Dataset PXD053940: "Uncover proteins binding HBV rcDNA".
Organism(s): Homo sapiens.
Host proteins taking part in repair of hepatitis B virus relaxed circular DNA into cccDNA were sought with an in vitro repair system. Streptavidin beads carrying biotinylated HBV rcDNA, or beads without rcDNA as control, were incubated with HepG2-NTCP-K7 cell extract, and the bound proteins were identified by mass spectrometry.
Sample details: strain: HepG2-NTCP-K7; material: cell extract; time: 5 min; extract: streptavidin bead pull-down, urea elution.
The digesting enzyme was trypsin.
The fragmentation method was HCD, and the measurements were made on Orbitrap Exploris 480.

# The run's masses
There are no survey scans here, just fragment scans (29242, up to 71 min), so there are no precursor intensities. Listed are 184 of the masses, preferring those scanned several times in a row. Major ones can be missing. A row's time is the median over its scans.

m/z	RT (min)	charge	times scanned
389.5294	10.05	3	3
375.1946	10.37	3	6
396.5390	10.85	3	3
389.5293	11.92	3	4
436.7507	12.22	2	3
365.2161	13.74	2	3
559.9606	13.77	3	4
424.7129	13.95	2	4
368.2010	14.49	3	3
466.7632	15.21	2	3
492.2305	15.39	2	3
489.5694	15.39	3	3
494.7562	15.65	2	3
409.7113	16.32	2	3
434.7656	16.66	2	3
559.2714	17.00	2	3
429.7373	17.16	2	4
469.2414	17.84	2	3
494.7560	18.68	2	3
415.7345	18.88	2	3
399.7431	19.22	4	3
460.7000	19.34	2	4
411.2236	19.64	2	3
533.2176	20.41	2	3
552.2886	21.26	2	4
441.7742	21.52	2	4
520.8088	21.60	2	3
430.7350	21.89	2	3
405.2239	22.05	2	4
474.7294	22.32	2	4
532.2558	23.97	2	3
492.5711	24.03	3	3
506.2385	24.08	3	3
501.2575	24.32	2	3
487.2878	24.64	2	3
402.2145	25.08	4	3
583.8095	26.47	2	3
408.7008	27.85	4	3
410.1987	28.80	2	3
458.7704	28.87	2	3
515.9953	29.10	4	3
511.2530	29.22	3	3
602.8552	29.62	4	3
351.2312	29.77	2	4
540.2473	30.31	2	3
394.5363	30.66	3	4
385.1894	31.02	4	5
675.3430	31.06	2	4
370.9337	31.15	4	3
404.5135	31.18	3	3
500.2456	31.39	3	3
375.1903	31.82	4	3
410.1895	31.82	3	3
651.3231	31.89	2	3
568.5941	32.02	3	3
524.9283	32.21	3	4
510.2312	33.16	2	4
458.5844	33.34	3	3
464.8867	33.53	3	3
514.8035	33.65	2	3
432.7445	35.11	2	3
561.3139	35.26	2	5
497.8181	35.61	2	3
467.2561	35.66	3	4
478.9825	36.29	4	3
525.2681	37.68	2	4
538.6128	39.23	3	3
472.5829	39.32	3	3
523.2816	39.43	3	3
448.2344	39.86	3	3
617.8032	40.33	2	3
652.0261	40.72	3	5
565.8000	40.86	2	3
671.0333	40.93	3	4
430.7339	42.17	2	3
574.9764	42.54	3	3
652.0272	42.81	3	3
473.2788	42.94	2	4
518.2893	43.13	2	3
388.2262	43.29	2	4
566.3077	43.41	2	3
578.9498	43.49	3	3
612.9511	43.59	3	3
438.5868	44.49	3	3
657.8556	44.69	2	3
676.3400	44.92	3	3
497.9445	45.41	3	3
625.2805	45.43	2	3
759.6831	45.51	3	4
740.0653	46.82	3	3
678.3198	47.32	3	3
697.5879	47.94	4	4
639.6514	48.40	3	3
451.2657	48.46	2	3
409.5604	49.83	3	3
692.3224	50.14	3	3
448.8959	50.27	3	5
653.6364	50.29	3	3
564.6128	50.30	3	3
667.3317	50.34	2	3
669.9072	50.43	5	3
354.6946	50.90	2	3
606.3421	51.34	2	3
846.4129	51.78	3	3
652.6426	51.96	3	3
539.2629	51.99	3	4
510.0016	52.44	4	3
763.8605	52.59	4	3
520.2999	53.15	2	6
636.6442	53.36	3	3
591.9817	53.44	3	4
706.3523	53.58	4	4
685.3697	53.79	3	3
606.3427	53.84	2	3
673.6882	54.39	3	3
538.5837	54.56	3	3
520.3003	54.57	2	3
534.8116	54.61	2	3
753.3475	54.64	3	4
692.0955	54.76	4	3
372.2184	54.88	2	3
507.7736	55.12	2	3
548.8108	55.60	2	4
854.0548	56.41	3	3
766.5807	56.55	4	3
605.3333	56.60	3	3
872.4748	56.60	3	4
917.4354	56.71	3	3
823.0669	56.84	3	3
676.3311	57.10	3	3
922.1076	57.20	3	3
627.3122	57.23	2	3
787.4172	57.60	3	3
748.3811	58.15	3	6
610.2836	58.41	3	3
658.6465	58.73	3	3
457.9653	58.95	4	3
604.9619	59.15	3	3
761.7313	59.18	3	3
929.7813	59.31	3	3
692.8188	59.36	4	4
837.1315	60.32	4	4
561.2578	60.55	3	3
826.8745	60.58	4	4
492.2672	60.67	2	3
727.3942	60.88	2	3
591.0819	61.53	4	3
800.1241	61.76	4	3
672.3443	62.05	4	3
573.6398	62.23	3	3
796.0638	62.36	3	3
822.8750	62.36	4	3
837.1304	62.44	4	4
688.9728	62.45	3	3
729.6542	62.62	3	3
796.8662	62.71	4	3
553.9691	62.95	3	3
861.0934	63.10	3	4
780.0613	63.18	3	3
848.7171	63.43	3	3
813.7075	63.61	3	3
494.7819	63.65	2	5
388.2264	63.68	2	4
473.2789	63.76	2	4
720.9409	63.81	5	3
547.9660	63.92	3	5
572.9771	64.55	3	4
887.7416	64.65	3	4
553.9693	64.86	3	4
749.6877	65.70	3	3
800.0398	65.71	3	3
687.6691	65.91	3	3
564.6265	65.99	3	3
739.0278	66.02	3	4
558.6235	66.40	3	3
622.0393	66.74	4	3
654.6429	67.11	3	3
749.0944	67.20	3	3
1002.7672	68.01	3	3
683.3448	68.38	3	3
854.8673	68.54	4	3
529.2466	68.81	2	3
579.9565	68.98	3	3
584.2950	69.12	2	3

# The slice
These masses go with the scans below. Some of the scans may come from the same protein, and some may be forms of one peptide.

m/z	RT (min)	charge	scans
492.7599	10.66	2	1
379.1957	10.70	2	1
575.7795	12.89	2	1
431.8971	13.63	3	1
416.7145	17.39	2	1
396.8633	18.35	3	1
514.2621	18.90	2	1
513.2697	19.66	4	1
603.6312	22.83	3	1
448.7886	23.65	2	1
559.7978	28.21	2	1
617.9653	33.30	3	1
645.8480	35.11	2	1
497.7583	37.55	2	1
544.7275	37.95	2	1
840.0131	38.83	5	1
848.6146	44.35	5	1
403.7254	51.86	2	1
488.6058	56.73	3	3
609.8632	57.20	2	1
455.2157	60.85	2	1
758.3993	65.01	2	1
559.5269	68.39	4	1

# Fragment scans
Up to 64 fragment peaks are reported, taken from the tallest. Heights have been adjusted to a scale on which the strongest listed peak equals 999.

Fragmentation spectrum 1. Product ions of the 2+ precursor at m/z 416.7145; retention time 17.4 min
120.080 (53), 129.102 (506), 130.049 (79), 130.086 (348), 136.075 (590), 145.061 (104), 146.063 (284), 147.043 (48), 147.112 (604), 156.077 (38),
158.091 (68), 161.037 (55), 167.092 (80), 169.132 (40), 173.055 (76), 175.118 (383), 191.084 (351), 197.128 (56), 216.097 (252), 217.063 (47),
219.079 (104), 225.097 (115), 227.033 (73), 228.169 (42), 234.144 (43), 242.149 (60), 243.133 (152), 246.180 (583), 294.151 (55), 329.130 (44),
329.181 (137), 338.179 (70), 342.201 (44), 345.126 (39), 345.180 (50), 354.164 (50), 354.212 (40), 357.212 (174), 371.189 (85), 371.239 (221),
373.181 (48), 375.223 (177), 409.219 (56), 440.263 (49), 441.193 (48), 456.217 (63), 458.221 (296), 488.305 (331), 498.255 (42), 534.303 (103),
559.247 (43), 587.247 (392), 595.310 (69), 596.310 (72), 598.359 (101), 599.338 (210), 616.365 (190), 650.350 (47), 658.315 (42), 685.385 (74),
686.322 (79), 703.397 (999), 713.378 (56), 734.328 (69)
First choice: M[+15.9949]S[-18.0106]QLEVK, 0.90
Protein: Desmoplakin (DSP, P15924)
Peak annotations: 147.11 -> y1, 246.18 -> y2, 375.22 -> y3, 488.31 -> y4, 616.37 -> y5, 685.39 -> y6, 217.06 -> b2, 587.25 -> b5, 686.32 -> b6, 129.10 -> y1-H2O, 130.09 -> y1-NH3, 228.17 -> y2-H2O, 357.21 -> y3-H2O, 598.36 -> y5-H2O, 599.34 -> y5-NH3, 342.20 -> internal LEV, 371.19 -> internal QLE

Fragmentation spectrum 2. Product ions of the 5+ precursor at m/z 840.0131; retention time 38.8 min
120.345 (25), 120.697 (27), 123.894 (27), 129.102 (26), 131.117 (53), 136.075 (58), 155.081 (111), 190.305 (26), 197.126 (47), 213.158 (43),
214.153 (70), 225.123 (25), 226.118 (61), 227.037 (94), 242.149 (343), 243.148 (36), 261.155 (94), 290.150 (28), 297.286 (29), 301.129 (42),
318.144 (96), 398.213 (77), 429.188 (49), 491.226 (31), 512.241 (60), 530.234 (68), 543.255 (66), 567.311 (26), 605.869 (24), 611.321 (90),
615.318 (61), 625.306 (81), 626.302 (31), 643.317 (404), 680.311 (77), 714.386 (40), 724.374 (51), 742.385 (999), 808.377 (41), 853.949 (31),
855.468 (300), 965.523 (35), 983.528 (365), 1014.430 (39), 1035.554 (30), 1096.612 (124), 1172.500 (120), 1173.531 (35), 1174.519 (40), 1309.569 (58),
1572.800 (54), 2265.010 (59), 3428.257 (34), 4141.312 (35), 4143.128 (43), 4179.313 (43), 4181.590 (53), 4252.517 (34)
First choice: HYQTLVIQLPGYPQHQTVTTTEITHHGTC[+57.0215]QDVNHNK, 0.90
Protein: Desmoplakin (DSP, P15924)
Peak annotations: 261.16 -> y2, 398.21 -> y3, 611.32 -> y5, 1014.43 -> y8, 1172.50 -> y10, 1309.57 -> y11, 301.13 -> b2, 429.19 -> b3, 530.23 -> b4, 643.32 -> b5, 742.39 -> b6, 855.47 -> b7, 983.53 -> b8, 1096.61 -> b9, 129.10 -> y1-H2O, 625.31 -> b5-H2O, 724.37 -> b6-H2O, 965.52 -> b8-H2O, 615.32 -> a5, 714.39 -> a6, 155.08 -> internal PG, 213.16 -> internal LV, 214.15 -> internal IQ-CO, 226.12 -> internal PQ, 242.15 -> internal IQ, 318.14 -> internal PGY, 543.26 -> internal PGYPQ, 680.31 -> internal PGYPQH, 136.08 -> immonium Y

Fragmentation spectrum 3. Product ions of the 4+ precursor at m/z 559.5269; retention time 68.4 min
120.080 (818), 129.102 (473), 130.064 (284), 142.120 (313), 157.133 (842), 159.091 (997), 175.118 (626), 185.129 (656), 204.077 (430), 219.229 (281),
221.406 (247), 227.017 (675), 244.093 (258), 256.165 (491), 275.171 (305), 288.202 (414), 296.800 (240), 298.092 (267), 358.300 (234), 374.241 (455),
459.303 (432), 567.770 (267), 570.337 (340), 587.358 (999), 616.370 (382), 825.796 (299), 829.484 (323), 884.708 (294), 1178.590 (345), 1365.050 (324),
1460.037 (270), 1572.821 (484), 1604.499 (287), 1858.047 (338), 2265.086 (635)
First choice: ENDKQETWMLMELQK[+43.0058]IR, 0.40
Protein: Desmoplakin (DSP, P15924), if the peptide is right
Peak annotations: 175.12 -> y1, 288.20 -> y2, 459.30 -> y3, 587.36 -> y4, 829.48 -> y6, 244.09 -> b2, 570.34 -> y4-NH3, 159.09 -> immonium W

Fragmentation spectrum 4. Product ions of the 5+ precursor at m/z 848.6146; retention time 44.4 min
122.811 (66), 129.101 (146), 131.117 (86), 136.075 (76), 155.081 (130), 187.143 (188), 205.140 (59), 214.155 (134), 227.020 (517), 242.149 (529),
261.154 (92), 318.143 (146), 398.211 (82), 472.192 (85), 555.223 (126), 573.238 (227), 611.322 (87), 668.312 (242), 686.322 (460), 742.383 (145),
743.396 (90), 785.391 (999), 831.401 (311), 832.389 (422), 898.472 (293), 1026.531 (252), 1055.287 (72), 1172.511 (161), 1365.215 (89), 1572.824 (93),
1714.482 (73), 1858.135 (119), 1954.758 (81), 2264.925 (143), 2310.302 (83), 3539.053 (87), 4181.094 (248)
First choice: [+43.0058]-HYQTLVIQLPGYPQHQTVTTTEITHHGTC[+57.0215]QDVNHNK, 0.40
Protein: Desmoplakin (DSP, P15924), if the peptide is right
Peak annotations: 261.15 -> y2, 398.21 -> y3, 611.32 -> y5, 1172.51 -> y10, 472.19 -> b3, 573.24 -> b4, 686.32 -> b5, 785.39 -> b6, 898.47 -> b7, 1026.53 -> b8, 129.10 -> y1-H2O, 555.22 -> b4-H2O, 668.31 -> b5-H2O, 155.08 -> internal PG, 214.16 -> internal IQ-CO, 242.15 -> internal IQ, 318.14 -> internal PGY, 136.08 -> immonium Y

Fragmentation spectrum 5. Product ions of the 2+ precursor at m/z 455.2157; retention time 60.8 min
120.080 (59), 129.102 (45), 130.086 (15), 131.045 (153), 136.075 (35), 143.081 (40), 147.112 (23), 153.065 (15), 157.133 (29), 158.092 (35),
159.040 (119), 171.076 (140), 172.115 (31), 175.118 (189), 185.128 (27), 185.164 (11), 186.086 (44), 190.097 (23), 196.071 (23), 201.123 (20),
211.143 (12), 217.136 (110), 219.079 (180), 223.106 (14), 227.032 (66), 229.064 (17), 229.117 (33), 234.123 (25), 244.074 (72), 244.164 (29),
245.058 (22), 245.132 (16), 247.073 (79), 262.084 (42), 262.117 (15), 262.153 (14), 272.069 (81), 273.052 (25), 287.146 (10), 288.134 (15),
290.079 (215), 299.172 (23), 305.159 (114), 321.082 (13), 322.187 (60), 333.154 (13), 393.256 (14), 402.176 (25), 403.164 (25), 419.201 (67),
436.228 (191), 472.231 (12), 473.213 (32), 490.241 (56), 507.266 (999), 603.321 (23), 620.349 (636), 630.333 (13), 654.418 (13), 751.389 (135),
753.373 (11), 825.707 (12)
First choice: [+43.0058]-DMLANFR, 0.85
Protein: Desmoplakin (DSP, P15924)
Peak annotations: 175.12 -> y1, 322.19 -> y2, 436.23 -> y3, 507.27 -> y4, 620.35 -> y5, 751.39 -> y6, 159.04 -> b1, 290.08 -> b2, 403.16 -> b3, 158.09 -> y1-NH3, 305.16 -> y2-NH3, 419.20 -> y3-NH3, 490.24 -> y4-NH3, 603.32 -> y5-NH3, 272.07 -> b2-H2O, 131.05 -> a1, 262.08 -> a2, 157.13 -> internal LA-CO, 185.13 -> internal LA, 186.09 -> internal AN, 217.14 -> internal ML-CO, 234.12 -> internal NF-CO, 245.13 -> internal ML, 262.12 -> internal NF, 299.17 -> internal LAN, 333.15 -> internal ANF, 120.08 -> immonium F

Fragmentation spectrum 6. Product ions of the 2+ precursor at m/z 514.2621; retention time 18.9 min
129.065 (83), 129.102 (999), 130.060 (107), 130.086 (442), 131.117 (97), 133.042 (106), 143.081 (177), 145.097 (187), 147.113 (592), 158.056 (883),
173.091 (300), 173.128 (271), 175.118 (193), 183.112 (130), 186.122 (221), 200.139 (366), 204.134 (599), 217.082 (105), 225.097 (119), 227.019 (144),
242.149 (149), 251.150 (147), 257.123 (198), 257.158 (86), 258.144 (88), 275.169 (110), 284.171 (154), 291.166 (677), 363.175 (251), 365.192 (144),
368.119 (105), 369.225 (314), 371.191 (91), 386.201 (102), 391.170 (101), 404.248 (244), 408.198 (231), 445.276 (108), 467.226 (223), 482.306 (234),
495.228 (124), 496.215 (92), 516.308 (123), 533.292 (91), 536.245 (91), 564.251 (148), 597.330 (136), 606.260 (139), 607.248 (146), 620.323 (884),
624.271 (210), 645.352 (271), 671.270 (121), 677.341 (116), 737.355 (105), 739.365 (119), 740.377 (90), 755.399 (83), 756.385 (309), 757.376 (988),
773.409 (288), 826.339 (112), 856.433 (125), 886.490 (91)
First choice: [+43.0058]-NLHSEISGK, 0.90
Protein: Desmoplakin (DSP, P15924)
Peak annotations: 147.11 -> y1, 204.13 -> y2, 291.17 -> y3, 404.25 -> y4, 533.29 -> y5, 620.32 -> y6, 757.38 -> y7, 158.06 -> b1, 408.20 -> b3, 495.23 -> b4, 624.27 -> b5, 737.36 -> b6, 129.10 -> y1-H2O, 130.09 -> y1-NH3, 186.12 -> y2-H2O, 258.14 -> y5-H2O²⁺, 739.37 -> y7-H2O, 391.17 -> b3-NH3, 606.26 -> b5-H2O, 607.25 -> b5-NH3, 130.06 -> a1, 217.08 -> internal SE, 225.10 -> internal HS, 251.15 -> internal LH, 467.23 -> internal LHSE

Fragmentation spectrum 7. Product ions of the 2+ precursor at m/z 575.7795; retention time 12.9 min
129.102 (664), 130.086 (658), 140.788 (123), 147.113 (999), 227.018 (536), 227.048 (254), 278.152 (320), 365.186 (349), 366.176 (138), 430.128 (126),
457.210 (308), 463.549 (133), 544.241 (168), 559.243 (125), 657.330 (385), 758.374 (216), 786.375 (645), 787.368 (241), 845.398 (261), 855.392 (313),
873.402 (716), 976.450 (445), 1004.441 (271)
First choice: [+57.0215]-RQDSLESMK, 0.70
Protein: Desmoplakin (DSP, P15924), if the peptide is right
Peak annotations: 147.11 -> y1, 278.15 -> y2, 365.19 -> y3, 457.21 -> b3, 544.24 -> b4, 657.33 -> b5, 786.38 -> b6, 873.40 -> b7, 1004.44 -> b8, 129.10 -> y1-H2O, 130.09 -> y1-NH3, 855.39 -> b7-H2O, 758.37 -> a6, 976.45 -> a8

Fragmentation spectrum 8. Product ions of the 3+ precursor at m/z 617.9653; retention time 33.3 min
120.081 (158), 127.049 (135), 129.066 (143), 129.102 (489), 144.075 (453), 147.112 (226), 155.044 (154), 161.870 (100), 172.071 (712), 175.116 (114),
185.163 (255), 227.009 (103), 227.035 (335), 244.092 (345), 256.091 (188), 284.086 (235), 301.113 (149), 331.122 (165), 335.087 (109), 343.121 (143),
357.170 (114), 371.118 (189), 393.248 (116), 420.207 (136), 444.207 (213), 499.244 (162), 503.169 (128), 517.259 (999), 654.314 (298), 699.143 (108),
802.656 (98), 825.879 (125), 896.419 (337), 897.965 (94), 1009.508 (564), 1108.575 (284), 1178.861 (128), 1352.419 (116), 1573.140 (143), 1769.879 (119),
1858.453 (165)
First choice: [+43.0058]-QESDQLVLNQHPASDK, 0.85
Protein: Desmoplakin (DSP, P15924)
Peak annotations: 147.11 -> y1, 420.21 -> y4, 517.26 -> y5, 654.31 -> y6, 896.42 -> y8, 1009.51 -> y9, 1108.58 -> y10, 172.07 -> b1, 301.11 -> b2, 503.17 -> b4, 129.10 -> y1-H2O, 499.24 -> y5-H2O, 284.09 -> b2-NH3, 371.12 -> b3-NH3, 144.08 -> a1, 244.09 -> internal DQ, 331.12 -> internal SDQ, 444.21 -> internal SDQL

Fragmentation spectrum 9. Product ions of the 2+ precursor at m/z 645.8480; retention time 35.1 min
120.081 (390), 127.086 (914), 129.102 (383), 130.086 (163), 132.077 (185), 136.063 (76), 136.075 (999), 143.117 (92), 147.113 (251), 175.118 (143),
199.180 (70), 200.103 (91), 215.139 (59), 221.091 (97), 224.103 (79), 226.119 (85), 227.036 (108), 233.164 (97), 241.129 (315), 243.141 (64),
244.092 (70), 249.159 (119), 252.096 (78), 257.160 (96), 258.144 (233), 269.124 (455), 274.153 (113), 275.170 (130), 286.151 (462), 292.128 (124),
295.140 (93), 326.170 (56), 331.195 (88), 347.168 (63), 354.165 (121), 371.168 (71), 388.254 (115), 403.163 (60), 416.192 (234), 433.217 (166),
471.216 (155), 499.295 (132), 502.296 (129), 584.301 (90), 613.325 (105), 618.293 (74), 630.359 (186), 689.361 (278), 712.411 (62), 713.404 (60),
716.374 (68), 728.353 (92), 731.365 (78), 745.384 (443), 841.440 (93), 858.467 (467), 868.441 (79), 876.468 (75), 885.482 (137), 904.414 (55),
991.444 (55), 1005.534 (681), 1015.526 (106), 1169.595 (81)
First choice: NK[+43.0058]FLDQNLQK, 0.75; [+43.0058]-NKFLDQNLQK, 0.15
The doubt is over which residue is modified.
Protein: Desmoplakin (DSP, P15924)
Peak annotations for the first candidate: 147.11 -> y1, 275.17 -> y2, 388.25 -> y3, 502.30 -> y4, 630.36 -> y5, 745.38 -> y6, 858.47 -> y7, 1005.53 -> y8, 286.15 -> b2, 433.22 -> b3, 129.10 -> y1-H2O, 130.09 -> y1-NH3, 257.16 -> y2-H2O, 258.14 -> y2-NH3, 613.33 -> y5-NH3, 728.35 -> y6-NH3, 841.44 -> y7-NH3, 269.12 -> b2-NH3, 416.19 -> b3-NH3, 244.09 -> internal DQ, 471.22 -> internal LDQN, 120.08 -> immonium F

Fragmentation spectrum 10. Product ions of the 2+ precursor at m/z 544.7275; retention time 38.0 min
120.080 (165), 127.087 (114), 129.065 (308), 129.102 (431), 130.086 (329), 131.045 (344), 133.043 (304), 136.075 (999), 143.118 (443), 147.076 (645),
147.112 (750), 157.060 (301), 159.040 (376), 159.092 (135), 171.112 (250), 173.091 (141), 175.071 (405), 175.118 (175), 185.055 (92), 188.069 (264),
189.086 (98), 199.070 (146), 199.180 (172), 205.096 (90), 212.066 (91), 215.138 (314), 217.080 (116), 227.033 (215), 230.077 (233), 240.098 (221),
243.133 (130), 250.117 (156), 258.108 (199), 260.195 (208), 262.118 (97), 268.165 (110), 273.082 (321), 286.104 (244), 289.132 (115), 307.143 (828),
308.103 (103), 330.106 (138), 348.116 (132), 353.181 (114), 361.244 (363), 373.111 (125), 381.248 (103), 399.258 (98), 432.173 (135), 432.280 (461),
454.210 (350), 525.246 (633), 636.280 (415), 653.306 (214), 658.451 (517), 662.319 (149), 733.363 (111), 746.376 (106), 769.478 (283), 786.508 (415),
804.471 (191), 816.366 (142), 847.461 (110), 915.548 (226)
First choice: [+43.0058]-DNYQAFC[+57.0215]K, 0.90
Protein: Desmoplakin (DSP, P15924)
Peak annotations: 147.11 -> y1, 307.14 -> y2, 454.21 -> y3, 525.25 -> y4, 653.31 -> y5, 816.37 -> y6, 159.04 -> b1, 273.08 -> b2, 129.10 -> y1-H2O, 130.09 -> y1-NH3, 289.13 -> y2-H2O, 636.28 -> y5-NH3, 131.05 -> a1, 120.08 -> immonium F, 133.04 -> immonium C(cam), 136.08 -> immonium Y

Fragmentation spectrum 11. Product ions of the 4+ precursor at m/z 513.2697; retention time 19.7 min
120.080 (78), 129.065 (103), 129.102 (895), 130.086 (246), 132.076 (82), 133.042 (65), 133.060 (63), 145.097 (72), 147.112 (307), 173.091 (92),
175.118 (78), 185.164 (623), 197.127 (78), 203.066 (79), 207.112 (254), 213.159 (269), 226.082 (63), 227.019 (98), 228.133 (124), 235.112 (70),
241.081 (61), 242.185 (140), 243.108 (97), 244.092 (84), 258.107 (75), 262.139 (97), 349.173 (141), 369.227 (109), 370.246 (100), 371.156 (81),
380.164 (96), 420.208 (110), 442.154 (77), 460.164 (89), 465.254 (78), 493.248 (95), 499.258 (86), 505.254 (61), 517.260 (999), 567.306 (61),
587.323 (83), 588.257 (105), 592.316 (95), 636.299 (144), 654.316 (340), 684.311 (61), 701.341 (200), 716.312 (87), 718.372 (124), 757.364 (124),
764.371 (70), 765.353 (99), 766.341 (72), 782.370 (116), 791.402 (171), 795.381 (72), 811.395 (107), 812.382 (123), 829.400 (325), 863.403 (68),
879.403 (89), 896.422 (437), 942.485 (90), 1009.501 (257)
Compared with scan 8, the neutral mass is about 198.18 Da heavier. Recurring here: scan 8's y1, y4, y5, y6, y8 and y9. Shifted by that mass: that scan's b1 to 370.25 (b3 here), b4 to 701.34 (b6 here).
First choice: LKQESDQLVLNQHPASDK, 0.99
Protein: Desmoplakin (DSP, P15924)
Peak annotations: 147.11 -> y1, 262.14 -> y2, 349.17 -> y3, 420.21 -> y4, 517.26 -> y5, 654.32 -> y6, 782.37 -> y7, 896.42 -> y8, 1009.50 -> y9, 505.25 -> y9²⁺, 242.19 -> b2, 370.25 -> b3, 701.34 -> b6, 829.40 -> b7, 942.49 -> b8, 129.10 -> y1-H2O, 130.09 -> y1-NH3, 636.30 -> y6-H2O, 764.37 -> y7-H2O, 765.35 -> y7-NH3, 879.40 -> y8-NH3, 684.31 -> b6-NH3, 811.40 -> b7-H2O, 812.38 -> b7-NH3, 185.16 -> internal LV-CO, 203.07 -> internal SD, 213.16 -> internal LV, 228.13 -> internal LN, 243.11 -> internal NQ, 244.09 -> internal DQ, 258.11 -> internal QE, 371.16 -> internal PASD, 380.16 -> internal NQH, 460.16 -> internal QESD, 493.25 -> internal LNQH

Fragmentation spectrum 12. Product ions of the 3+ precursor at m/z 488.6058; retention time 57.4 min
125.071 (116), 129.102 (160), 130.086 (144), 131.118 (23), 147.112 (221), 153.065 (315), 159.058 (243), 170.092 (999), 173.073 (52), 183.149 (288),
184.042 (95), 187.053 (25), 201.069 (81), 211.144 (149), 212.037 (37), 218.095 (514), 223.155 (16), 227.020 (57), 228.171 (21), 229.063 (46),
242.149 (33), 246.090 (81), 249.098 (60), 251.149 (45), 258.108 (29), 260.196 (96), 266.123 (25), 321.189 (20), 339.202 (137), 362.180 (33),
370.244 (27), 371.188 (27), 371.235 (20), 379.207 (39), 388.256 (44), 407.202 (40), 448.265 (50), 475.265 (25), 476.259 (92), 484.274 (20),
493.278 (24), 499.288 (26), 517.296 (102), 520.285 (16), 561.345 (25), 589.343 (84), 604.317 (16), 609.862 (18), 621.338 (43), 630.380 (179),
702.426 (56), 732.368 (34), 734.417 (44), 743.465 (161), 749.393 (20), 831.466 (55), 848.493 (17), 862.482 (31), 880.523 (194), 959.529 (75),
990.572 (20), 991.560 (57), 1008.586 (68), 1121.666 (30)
First choice: NMPLQHLLEQIK, 0.99
Protein: Desmoplakin (DSP, P15924)
Peak annotations: 147.11 -> y1, 260.20 -> y2, 388.26 -> y3, 517.30 -> y4, 630.38 -> y5, 743.47 -> y6, 880.52 -> y7, 1008.59 -> y8, 1121.67 -> y9, 609.86 -> y10²⁺, 246.09 -> b2, 129.10 -> y1-H2O, 130.09 -> y1-NH3, 370.24 -> y3-H2O, 499.29 -> y4-H2O, 990.57 -> y8-H2O, 991.56 -> y8-NH3, 229.06 -> b2-NH3, 218.10 -> a2, 339.20 -> internal PLQ, 379.21 -> internal LQH, 476.26 -> internal PLQH, 484.27 -> internal LLEQ, 493.28 -> internal HLLE, 589.34 -> internal PLQHL, 702.43 -> internal PLQHLL

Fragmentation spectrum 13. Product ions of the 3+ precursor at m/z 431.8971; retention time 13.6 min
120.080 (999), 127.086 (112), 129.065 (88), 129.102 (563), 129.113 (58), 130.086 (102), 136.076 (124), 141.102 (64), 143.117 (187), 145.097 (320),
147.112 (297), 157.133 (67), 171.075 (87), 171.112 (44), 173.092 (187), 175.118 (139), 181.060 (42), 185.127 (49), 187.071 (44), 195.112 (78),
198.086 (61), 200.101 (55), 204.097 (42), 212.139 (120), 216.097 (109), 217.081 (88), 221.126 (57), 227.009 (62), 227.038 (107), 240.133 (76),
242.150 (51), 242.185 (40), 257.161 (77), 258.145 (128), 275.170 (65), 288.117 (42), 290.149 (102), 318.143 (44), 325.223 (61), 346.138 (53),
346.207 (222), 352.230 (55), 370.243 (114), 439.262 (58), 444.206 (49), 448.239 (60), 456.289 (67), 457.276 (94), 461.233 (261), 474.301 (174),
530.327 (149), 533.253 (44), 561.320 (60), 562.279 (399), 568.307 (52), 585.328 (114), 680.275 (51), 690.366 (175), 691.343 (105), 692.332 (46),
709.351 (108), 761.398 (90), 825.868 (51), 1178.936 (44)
First choice: KIQSQFTDAQK, 0.99
Protein: Desmoplakin (DSP, P15924)
Peak annotations: 147.11 -> y1, 275.17 -> y2, 346.21 -> y3, 461.23 -> y4, 562.28 -> y5, 709.35 -> y6, 242.19 -> b2, 370.24 -> b3, 457.28 -> b4, 585.33 -> b5, 129.10 -> y1-H2O, 130.09 -> y1-NH3, 257.16 -> y2-H2O, 258.15 -> y2-NH3, 444.21 -> y4-NH3, 691.34 -> y6-H2O, 352.23 -> b3-H2O, 439.26 -> b4-H2O, 568.31 -> b5-NH3, 187.07 -> internal DA, 198.09 -> internal QS-H2O, 200.10 -> internal AQ, 216.10 -> internal QS, 217.08 -> internal TD, 242.15 -> internal IQ, 288.12 -> internal TDA, 120.08 -> immonium F

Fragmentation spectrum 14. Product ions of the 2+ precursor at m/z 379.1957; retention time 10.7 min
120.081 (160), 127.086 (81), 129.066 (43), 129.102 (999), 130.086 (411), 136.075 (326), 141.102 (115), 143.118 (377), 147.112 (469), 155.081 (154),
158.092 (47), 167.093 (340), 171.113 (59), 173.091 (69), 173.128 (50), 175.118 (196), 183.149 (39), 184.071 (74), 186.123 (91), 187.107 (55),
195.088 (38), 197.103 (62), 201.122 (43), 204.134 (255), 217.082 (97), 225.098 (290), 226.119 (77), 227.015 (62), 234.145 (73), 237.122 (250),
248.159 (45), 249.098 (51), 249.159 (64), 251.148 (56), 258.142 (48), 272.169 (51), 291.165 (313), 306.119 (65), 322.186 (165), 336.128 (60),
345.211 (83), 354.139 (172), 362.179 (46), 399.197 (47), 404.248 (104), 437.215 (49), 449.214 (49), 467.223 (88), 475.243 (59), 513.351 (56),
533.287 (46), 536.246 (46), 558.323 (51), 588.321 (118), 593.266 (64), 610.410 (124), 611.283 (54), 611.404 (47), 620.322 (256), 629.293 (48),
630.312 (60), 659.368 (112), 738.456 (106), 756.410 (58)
Against scan 6, the neutral mass is about 270.13 Da lighter. Recurring here: scan 6's y1, y2, y3, y4, y5 and y6. Shifted by that mass: that scan's b4 to 225.10 (b2 here), b5 to 354.14 (b3 here), b6 to 467.22 (b4 here).
First choice: HSEISGK, 0.99
Protein: Desmoplakin (DSP, P15924)
Peak annotations: 147.11 -> y1, 204.13 -> y2, 291.17 -> y3, 404.25 -> y4, 533.29 -> y5, 620.32 -> y6, 225.10 -> b2, 354.14 -> b3, 467.22 -> b4, 611.28 -> b6, 129.10 -> y1-H2O, 130.09 -> y1-NH3, 186.12 -> y2-H2O, 187.11 -> y2-NH3, 258.14 -> y5-H2O²⁺, 336.13 -> b3-H2O, 449.21 -> b4-H2O, 536.25 -> b5-H2O, 593.27 -> b6-H2O, 197.10 -> a2

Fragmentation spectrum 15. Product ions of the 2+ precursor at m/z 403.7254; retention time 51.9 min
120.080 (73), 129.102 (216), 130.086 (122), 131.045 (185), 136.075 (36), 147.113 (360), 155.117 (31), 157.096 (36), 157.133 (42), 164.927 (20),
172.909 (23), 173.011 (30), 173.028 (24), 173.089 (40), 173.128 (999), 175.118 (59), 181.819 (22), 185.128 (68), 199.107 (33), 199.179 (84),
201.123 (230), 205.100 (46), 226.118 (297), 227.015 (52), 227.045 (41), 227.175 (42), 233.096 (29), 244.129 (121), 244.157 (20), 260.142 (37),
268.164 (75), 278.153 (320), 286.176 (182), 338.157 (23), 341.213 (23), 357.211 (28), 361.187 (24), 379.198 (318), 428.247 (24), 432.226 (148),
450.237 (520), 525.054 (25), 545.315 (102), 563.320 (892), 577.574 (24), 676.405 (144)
First choice: [+43.0058]-SLLATMK, 0.90
Protein: Desmoplakin (DSP, P15924)
Peak annotations: 147.11 -> y1, 278.15 -> y2, 379.20 -> y3, 450.24 -> y4, 563.32 -> y5, 676.41 -> y6, 131.05 -> b1, 244.13 -> b2, 357.21 -> b3, 428.25 -> b4, 129.10 -> y1-H2O, 130.09 -> y1-NH3, 260.14 -> y2-H2O, 361.19 -> y3-H2O, 432.23 -> y4-H2O, 545.32 -> y5-H2O, 226.12 -> b2-H2O, 157.13 -> internal LA-CO, 185.13 -> internal LA, 199.18 -> internal LL-CO, 205.10 -> internal TM-CO, 227.18 -> internal LL, 233.10 -> internal TM, 268.16 -> internal LAT-H2O, 286.18 -> internal LAT

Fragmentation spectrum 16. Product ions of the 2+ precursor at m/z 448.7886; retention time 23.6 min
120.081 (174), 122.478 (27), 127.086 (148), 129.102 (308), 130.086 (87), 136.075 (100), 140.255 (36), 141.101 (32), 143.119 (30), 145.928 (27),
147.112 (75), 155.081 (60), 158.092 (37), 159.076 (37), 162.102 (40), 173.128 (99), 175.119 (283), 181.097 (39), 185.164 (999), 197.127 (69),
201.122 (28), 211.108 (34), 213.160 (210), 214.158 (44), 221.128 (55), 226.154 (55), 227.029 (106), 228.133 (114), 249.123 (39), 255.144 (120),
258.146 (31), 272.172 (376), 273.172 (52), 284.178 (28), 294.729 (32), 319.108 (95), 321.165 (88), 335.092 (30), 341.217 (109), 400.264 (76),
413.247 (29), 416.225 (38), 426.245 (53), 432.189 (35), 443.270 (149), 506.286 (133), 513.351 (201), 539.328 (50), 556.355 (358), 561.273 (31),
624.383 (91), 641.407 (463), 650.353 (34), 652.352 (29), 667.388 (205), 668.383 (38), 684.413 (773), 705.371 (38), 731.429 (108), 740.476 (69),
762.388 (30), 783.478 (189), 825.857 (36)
First choice: IVQLK[+43.0058]PR, 0.90
Protein: Desmoplakin (DSP, P15924) (or a close relative)
Peak annotations: 175.12 -> y1, 272.17 -> y2, 443.27 -> y3, 556.36 -> y4, 684.41 -> y5, 783.48 -> y6, 213.16 -> b2, 341.22 -> b3, 158.09 -> y1-NH3, 255.14 -> y2-NH3, 426.25 -> y3-NH3, 539.33 -> y4-NH3, 667.39 -> y5-NH3, 185.16 -> a2, 228.13 -> internal VQ, 413.25 -> internal QLK[+43.0058]

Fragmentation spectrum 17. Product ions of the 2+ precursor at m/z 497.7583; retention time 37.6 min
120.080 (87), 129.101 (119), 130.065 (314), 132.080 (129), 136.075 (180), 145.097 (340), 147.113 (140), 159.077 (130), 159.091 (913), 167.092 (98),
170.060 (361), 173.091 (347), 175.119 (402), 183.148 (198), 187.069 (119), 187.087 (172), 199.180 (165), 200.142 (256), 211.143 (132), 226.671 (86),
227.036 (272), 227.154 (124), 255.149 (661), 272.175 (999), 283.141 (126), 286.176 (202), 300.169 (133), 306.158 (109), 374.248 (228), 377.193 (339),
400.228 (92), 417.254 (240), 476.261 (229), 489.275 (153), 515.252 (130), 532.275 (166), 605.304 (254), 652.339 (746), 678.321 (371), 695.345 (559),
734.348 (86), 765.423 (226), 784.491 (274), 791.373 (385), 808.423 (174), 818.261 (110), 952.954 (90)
First choice: WLYDAK[+43.0058]R, 0.90
Protein: Desmoplakin (DSP, P15924)
Peak annotations: 175.12 -> y1, 417.25 -> y3, 532.28 -> y4, 695.35 -> y5, 808.42 -> y6, 300.17 -> b2, 400.23 -> y3-NH3, 515.25 -> y4-NH3, 678.32 -> y5-NH3, 272.18 -> a2, 136.08 -> immonium Y, 159.09 -> immonium W

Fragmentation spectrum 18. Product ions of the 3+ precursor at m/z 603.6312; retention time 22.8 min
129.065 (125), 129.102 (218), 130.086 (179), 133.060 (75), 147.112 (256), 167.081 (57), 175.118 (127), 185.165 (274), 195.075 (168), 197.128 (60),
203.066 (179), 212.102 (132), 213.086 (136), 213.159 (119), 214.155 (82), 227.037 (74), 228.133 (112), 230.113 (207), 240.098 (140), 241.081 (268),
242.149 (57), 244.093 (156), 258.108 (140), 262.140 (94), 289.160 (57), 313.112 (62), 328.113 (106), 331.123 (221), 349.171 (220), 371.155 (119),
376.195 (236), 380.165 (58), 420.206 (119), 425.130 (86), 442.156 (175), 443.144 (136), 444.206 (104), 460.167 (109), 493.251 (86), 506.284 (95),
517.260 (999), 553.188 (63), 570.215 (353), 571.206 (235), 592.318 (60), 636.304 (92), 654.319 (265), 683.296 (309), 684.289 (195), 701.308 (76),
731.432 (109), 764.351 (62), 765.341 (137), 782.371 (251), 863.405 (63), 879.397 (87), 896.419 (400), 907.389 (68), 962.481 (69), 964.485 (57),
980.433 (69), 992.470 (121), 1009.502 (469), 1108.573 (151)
Against scan 8, this peptide measures about 43.00 Da lighter. Recurring here: scan 8's y1, y4, y5, y6, y8, y9 and y10. Moved by the same mass: that scan's b2 to 258.11, b4 to 460.17.
First choice: QESDQLVLNQHPASDK, 0.99
Protein: Desmoplakin (DSP, P15924)
Peak annotations: 147.11 -> y1, 262.14 -> y2, 349.17 -> y3, 420.21 -> y4, 517.26 -> y5, 654.32 -> y6, 782.37 -> y7, 896.42 -> y8, 1009.50 -> y9, 1108.57 -> y10, 258.11 -> b2, 460.17 -> b4, 701.31 -> b6, 129.10 -> y1-H2O, 130.09 -> y1-NH3, 636.30 -> y6-H2O, 879.40 -> y8-NH3, 992.47 -> y9-NH3, 240.10 -> b2-H2O, 241.08 -> b2-NH3, 328.11 -> b3-NH3, 442.16 -> b4-H2O, 443.14 -> b4-NH3, 570.22 -> b5-H2O, 683.30 -> b6-H2O, 230.11 -> a2, 185.17 -> internal LV-CO, 203.07 -> internal SD, 213.16 -> internal LV, 214.16 -> internal QL-CO, 228.13 -> internal LN, 242.15 -> internal QL, 244.09 -> internal DQ, 313.11 -> internal SDQ-H2O, 331.12 -> internal SDQ, 371.16 -> internal PASD, 380.17 -> internal NQH, 444.21 -> internal SDQL, 493.25 -> internal LNQH

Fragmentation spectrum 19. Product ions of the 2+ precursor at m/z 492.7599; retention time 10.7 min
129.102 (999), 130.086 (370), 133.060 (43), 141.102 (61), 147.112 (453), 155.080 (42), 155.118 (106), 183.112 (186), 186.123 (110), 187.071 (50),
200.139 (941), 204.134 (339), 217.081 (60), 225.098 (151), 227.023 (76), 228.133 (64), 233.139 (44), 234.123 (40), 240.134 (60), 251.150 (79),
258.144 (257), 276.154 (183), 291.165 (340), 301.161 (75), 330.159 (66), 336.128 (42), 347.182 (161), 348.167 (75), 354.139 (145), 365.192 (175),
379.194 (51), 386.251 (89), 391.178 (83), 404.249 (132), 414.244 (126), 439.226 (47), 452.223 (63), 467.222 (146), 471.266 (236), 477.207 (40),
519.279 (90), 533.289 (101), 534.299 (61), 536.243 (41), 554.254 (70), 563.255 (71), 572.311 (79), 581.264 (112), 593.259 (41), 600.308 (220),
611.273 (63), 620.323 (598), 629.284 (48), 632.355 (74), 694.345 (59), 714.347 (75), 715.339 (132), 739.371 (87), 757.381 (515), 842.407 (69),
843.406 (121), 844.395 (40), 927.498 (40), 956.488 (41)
Relative to scan 6, this peptide measures about 43.00 Da lighter. Shared peaks include that scan's y1, y2, y3, y4, y5, y6 and y7. Shifted by that mass: scan 6's b3 to 365.19, b4 to 452.22, b5 to 581.26, b6 to 694.35.
First choice: NLHSEISGK, 0.99
Protein: Desmoplakin (DSP, P15924)
Peak annotations: 147.11 -> y1, 204.13 -> y2, 291.17 -> y3, 404.25 -> y4, 533.29 -> y5, 620.32 -> y6, 757.38 -> y7, 379.19 -> y7²⁺, 228.13 -> b2, 365.19 -> b3, 452.22 -> b4, 581.26 -> b5, 694.35 -> b6, 129.10 -> y1-H2O, 130.09 -> y1-NH3, 186.12 -> y2-H2O, 258.14 -> y5-H2O²⁺, 739.37 -> y7-H2O, 347.18 -> b3-H2O, 348.17 -> b3-NH3, 563.26 -> b5-H2O, 200.14 -> a2, 217.08 -> internal SE, 225.10 -> internal HS, 251.15 -> internal LH, 336.13 -> internal HSE-H2O, 354.14 -> internal HSE, 467.22 -> internal LHSE
Another precursor seems to contribute: RGSIGENQIKDEK (3+), giving 276.15 -> y2, 301.16 -> b3, 391.18 -> y3, 414.24 -> b4, 471.27 -> b5, 600.31 -> b6, 632.36 -> y5, 714.35 -> b7, 842.41 -> b8

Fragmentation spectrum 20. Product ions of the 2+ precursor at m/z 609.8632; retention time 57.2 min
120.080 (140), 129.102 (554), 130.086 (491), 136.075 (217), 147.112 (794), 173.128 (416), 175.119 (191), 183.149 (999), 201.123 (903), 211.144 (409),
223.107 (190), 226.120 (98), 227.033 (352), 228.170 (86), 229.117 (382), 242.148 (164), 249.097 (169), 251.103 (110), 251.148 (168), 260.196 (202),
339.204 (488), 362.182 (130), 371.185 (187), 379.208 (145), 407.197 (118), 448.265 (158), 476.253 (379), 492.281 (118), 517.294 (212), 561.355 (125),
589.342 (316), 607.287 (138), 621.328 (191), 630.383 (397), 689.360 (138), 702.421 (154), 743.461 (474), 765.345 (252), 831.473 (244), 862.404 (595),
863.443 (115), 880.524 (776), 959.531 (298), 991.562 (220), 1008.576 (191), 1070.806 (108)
Compared with scan 12, the neutral mass is about 245.08 Da lighter. Recurring here: scan 12's y1, y2, y4, y5, y6, y7 and y8.
First choice: PLQHLLEQIK, 0.99
Protein: Desmoplakin (DSP, P15924)
Peak annotations: 147.11 -> y1, 260.20 -> y2, 517.29 -> y4, 630.38 -> y5, 743.46 -> y6, 880.52 -> y7, 1008.58 -> y8, 211.14 -> b2, 339.20 -> b3, 476.25 -> b4, 589.34 -> b5, 702.42 -> b6, 831.47 -> b7, 959.53 -> b8, 129.10 -> y1-H2O, 130.09 -> y1-NH3, 991.56 -> y8-NH3, 183.15 -> a2, 448.27 -> a4, 242.15 -> internal LQ, 251.15 -> internal HL, 379.21 -> internal LQH

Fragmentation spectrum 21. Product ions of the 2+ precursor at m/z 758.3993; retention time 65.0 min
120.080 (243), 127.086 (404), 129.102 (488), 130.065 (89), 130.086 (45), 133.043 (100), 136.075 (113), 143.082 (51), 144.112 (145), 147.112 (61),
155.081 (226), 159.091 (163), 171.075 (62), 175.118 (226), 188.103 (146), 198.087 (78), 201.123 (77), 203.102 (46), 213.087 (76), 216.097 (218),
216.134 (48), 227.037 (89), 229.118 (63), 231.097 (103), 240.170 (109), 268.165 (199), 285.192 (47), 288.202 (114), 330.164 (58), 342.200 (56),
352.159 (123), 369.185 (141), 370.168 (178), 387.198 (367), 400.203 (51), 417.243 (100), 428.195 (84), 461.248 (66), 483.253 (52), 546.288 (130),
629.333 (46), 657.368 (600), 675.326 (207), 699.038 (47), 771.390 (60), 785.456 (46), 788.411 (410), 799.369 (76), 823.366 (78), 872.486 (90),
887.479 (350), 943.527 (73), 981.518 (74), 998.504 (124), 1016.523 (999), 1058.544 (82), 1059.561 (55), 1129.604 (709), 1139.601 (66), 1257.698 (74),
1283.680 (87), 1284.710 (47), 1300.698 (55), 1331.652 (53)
First choice: NTK[+43.0058]IEVLEEELR, 0.90
Protein: Desmoplakin (DSP, P15924)
Peak annotations: 175.12 -> y1, 288.20 -> y2, 417.24 -> y3, 546.29 -> y4, 675.33 -> y5, 788.41 -> y6, 887.48 -> y7, 1016.52 -> y8, 1129.60 -> y9, 1300.70 -> y10, 216.10 -> b2, 387.20 -> b3, 771.39 -> y6-NH3, 998.50 -> y8-H2O, 1283.68 -> y10-NH3, 198.09 -> b2-H2O, 369.19 -> b3-H2O, 370.17 -> b3-NH3, 483.25 -> b4-NH3, 188.10 -> a2, 201.12 -> internal EV-CO, 229.12 -> internal EV, 285.19 -> internal K[+43.0058]I, 342.20 -> internal IEV

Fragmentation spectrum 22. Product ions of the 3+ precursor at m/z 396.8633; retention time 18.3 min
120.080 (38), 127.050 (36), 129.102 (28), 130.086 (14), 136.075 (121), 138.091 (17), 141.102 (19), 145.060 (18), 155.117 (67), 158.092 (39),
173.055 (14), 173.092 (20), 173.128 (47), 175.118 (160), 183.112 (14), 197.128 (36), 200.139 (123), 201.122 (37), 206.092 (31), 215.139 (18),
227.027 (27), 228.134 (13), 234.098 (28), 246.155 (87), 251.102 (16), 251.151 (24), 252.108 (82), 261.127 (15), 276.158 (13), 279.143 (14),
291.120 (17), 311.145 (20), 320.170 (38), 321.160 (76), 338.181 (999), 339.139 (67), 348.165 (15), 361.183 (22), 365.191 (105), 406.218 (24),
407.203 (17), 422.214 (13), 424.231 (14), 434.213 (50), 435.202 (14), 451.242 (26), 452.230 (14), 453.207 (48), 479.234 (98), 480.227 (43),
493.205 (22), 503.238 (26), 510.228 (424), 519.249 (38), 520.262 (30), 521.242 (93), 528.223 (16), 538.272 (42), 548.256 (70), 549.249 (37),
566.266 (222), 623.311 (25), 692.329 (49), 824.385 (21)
First choice: [+57.0215]-GIHNSIGDYR, 0.70
Protein: Desmoplakin (DSP, P15924), if the peptide is right
Peak annotations: 175.12 -> y1, 338.18 -> y2, 453.21 -> y3, 510.23 -> y4, 623.31 -> y5, 824.39 -> y7, 228.13 -> b2, 365.19 -> b3, 479.23 -> b4, 566.27 -> b5, 158.09 -> y1-NH3, 320.17 -> y2-H2O, 493.21 -> y4-NH3, 692.33 -> y6-H2O, 548.26 -> b5-H2O, 200.14 -> a2, 451.24 -> a4, 538.27 -> a5, 145.06 -> internal GD-CO, 173.06 -> internal GD, 173.13 -> internal SI-CO, 183.11 -> internal SI-H2O, 201.12 -> internal SI, 251.15 -> internal IH, 252.11 -> internal HN, 339.14 -> internal HNS, 136.08 -> immonium Y

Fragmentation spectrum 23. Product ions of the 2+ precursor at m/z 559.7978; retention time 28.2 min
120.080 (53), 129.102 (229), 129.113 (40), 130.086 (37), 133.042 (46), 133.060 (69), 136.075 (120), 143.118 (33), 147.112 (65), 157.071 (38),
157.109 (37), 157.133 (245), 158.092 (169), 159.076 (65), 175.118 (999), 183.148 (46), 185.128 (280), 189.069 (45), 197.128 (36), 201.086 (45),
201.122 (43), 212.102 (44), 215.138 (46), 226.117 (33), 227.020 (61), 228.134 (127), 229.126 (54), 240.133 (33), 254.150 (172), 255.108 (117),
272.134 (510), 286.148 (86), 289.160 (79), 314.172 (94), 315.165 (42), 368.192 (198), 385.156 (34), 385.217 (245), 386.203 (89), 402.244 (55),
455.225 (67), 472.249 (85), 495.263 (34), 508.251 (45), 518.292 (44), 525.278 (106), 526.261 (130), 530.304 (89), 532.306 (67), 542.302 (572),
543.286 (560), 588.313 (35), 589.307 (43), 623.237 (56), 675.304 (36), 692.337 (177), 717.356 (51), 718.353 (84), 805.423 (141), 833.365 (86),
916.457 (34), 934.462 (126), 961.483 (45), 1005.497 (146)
First choice: IAELC[+57.0215]ANSIK, 0.99
Protein: Desmoplakin (DSP, P15924)
Peak annotations: 147.11 -> y1, 532.31 -> y5, 692.34 -> y6, 805.42 -> y7, 934.46 -> y8, 1005.50 -> y9, 185.13 -> b2, 314.17 -> b3, 129.10 -> y1-H2O, 130.09 -> y1-NH3, 675.30 -> y6-NH3, 916.46 -> y8-H2O, 157.13 -> a2, 133.04 -> immonium C(cam)

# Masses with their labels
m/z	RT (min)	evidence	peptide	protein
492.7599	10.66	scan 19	NLHSEISGK	DSP
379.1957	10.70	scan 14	HSEISGK	DSP
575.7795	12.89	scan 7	[+57.0215]-RQDSLESMK (uncertain)	DSP, if the peptide is right
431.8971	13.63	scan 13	KIQSQFTDAQK	DSP
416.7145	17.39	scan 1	M[+15.9949]S[-18.0106]QLEVK	DSP
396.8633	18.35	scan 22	[+57.0215]-GIHNSIGDYR (uncertain)	DSP, if the peptide is right
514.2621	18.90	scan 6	[+43.0058]-NLHSEISGK	DSP
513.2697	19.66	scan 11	LKQESDQLVLNQHPASDK	DSP
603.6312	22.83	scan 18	QESDQLVLNQHPASDK	DSP
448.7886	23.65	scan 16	IVQLK[+43.0058]PR	DSP (or a close relative)
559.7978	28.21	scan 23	IAELC[+57.0215]ANSIK	DSP
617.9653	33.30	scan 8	[+43.0058]-QESDQLVLNQHPASDK	DSP
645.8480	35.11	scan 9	NK[+43.0058]FLDQNLQK (site uncertain)	DSP
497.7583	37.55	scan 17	WLYDAK[+43.0058]R	DSP
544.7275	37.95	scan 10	[+43.0058]-DNYQAFC[+57.0215]K	DSP
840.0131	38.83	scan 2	HYQTLVIQLPGYPQHQTVTTTEITHHGTC[+57.0215]QDVNHNK	DSP
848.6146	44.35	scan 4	[+43.0058]-HYQTLVIQLPGYPQHQTVTTTEITHHGTC[+57.0215]QDVNHNK (only a guess)	DSP, if the peptide is right
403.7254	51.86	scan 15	[+43.0058]-SLLATMK	DSP
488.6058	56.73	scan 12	NMPLQHLLEQIK	DSP
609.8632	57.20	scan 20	PLQHLLEQIK	DSP
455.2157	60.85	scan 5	[+43.0058]-DMLANFR	DSP
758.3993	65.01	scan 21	NTK[+43.0058]IEVLEEELR	DSP
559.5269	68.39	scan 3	ENDKQETWMLMELQK[+43.0058]IR (only a guess)	DSP, if the peptide is right

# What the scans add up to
- Scans 1, 2, 5, 6, 8, 9, 10, 11, 12, 13, 14, 15, 16, 17, 18, 19, 20, 21 and 23: 17 peptides of Desmoplakin (DSP, P15924). These scans cover residues 316-322, 329-346, 408-419, 445-451, 607-653, 728-734, 823-829, 893-907, 932-940, 950-959, 1031-1042 and 1055-1064 of its 2871 residues. 1 of the peptides could also come from a close relative. Scans 3, 4, 7 and 22 may belong here too.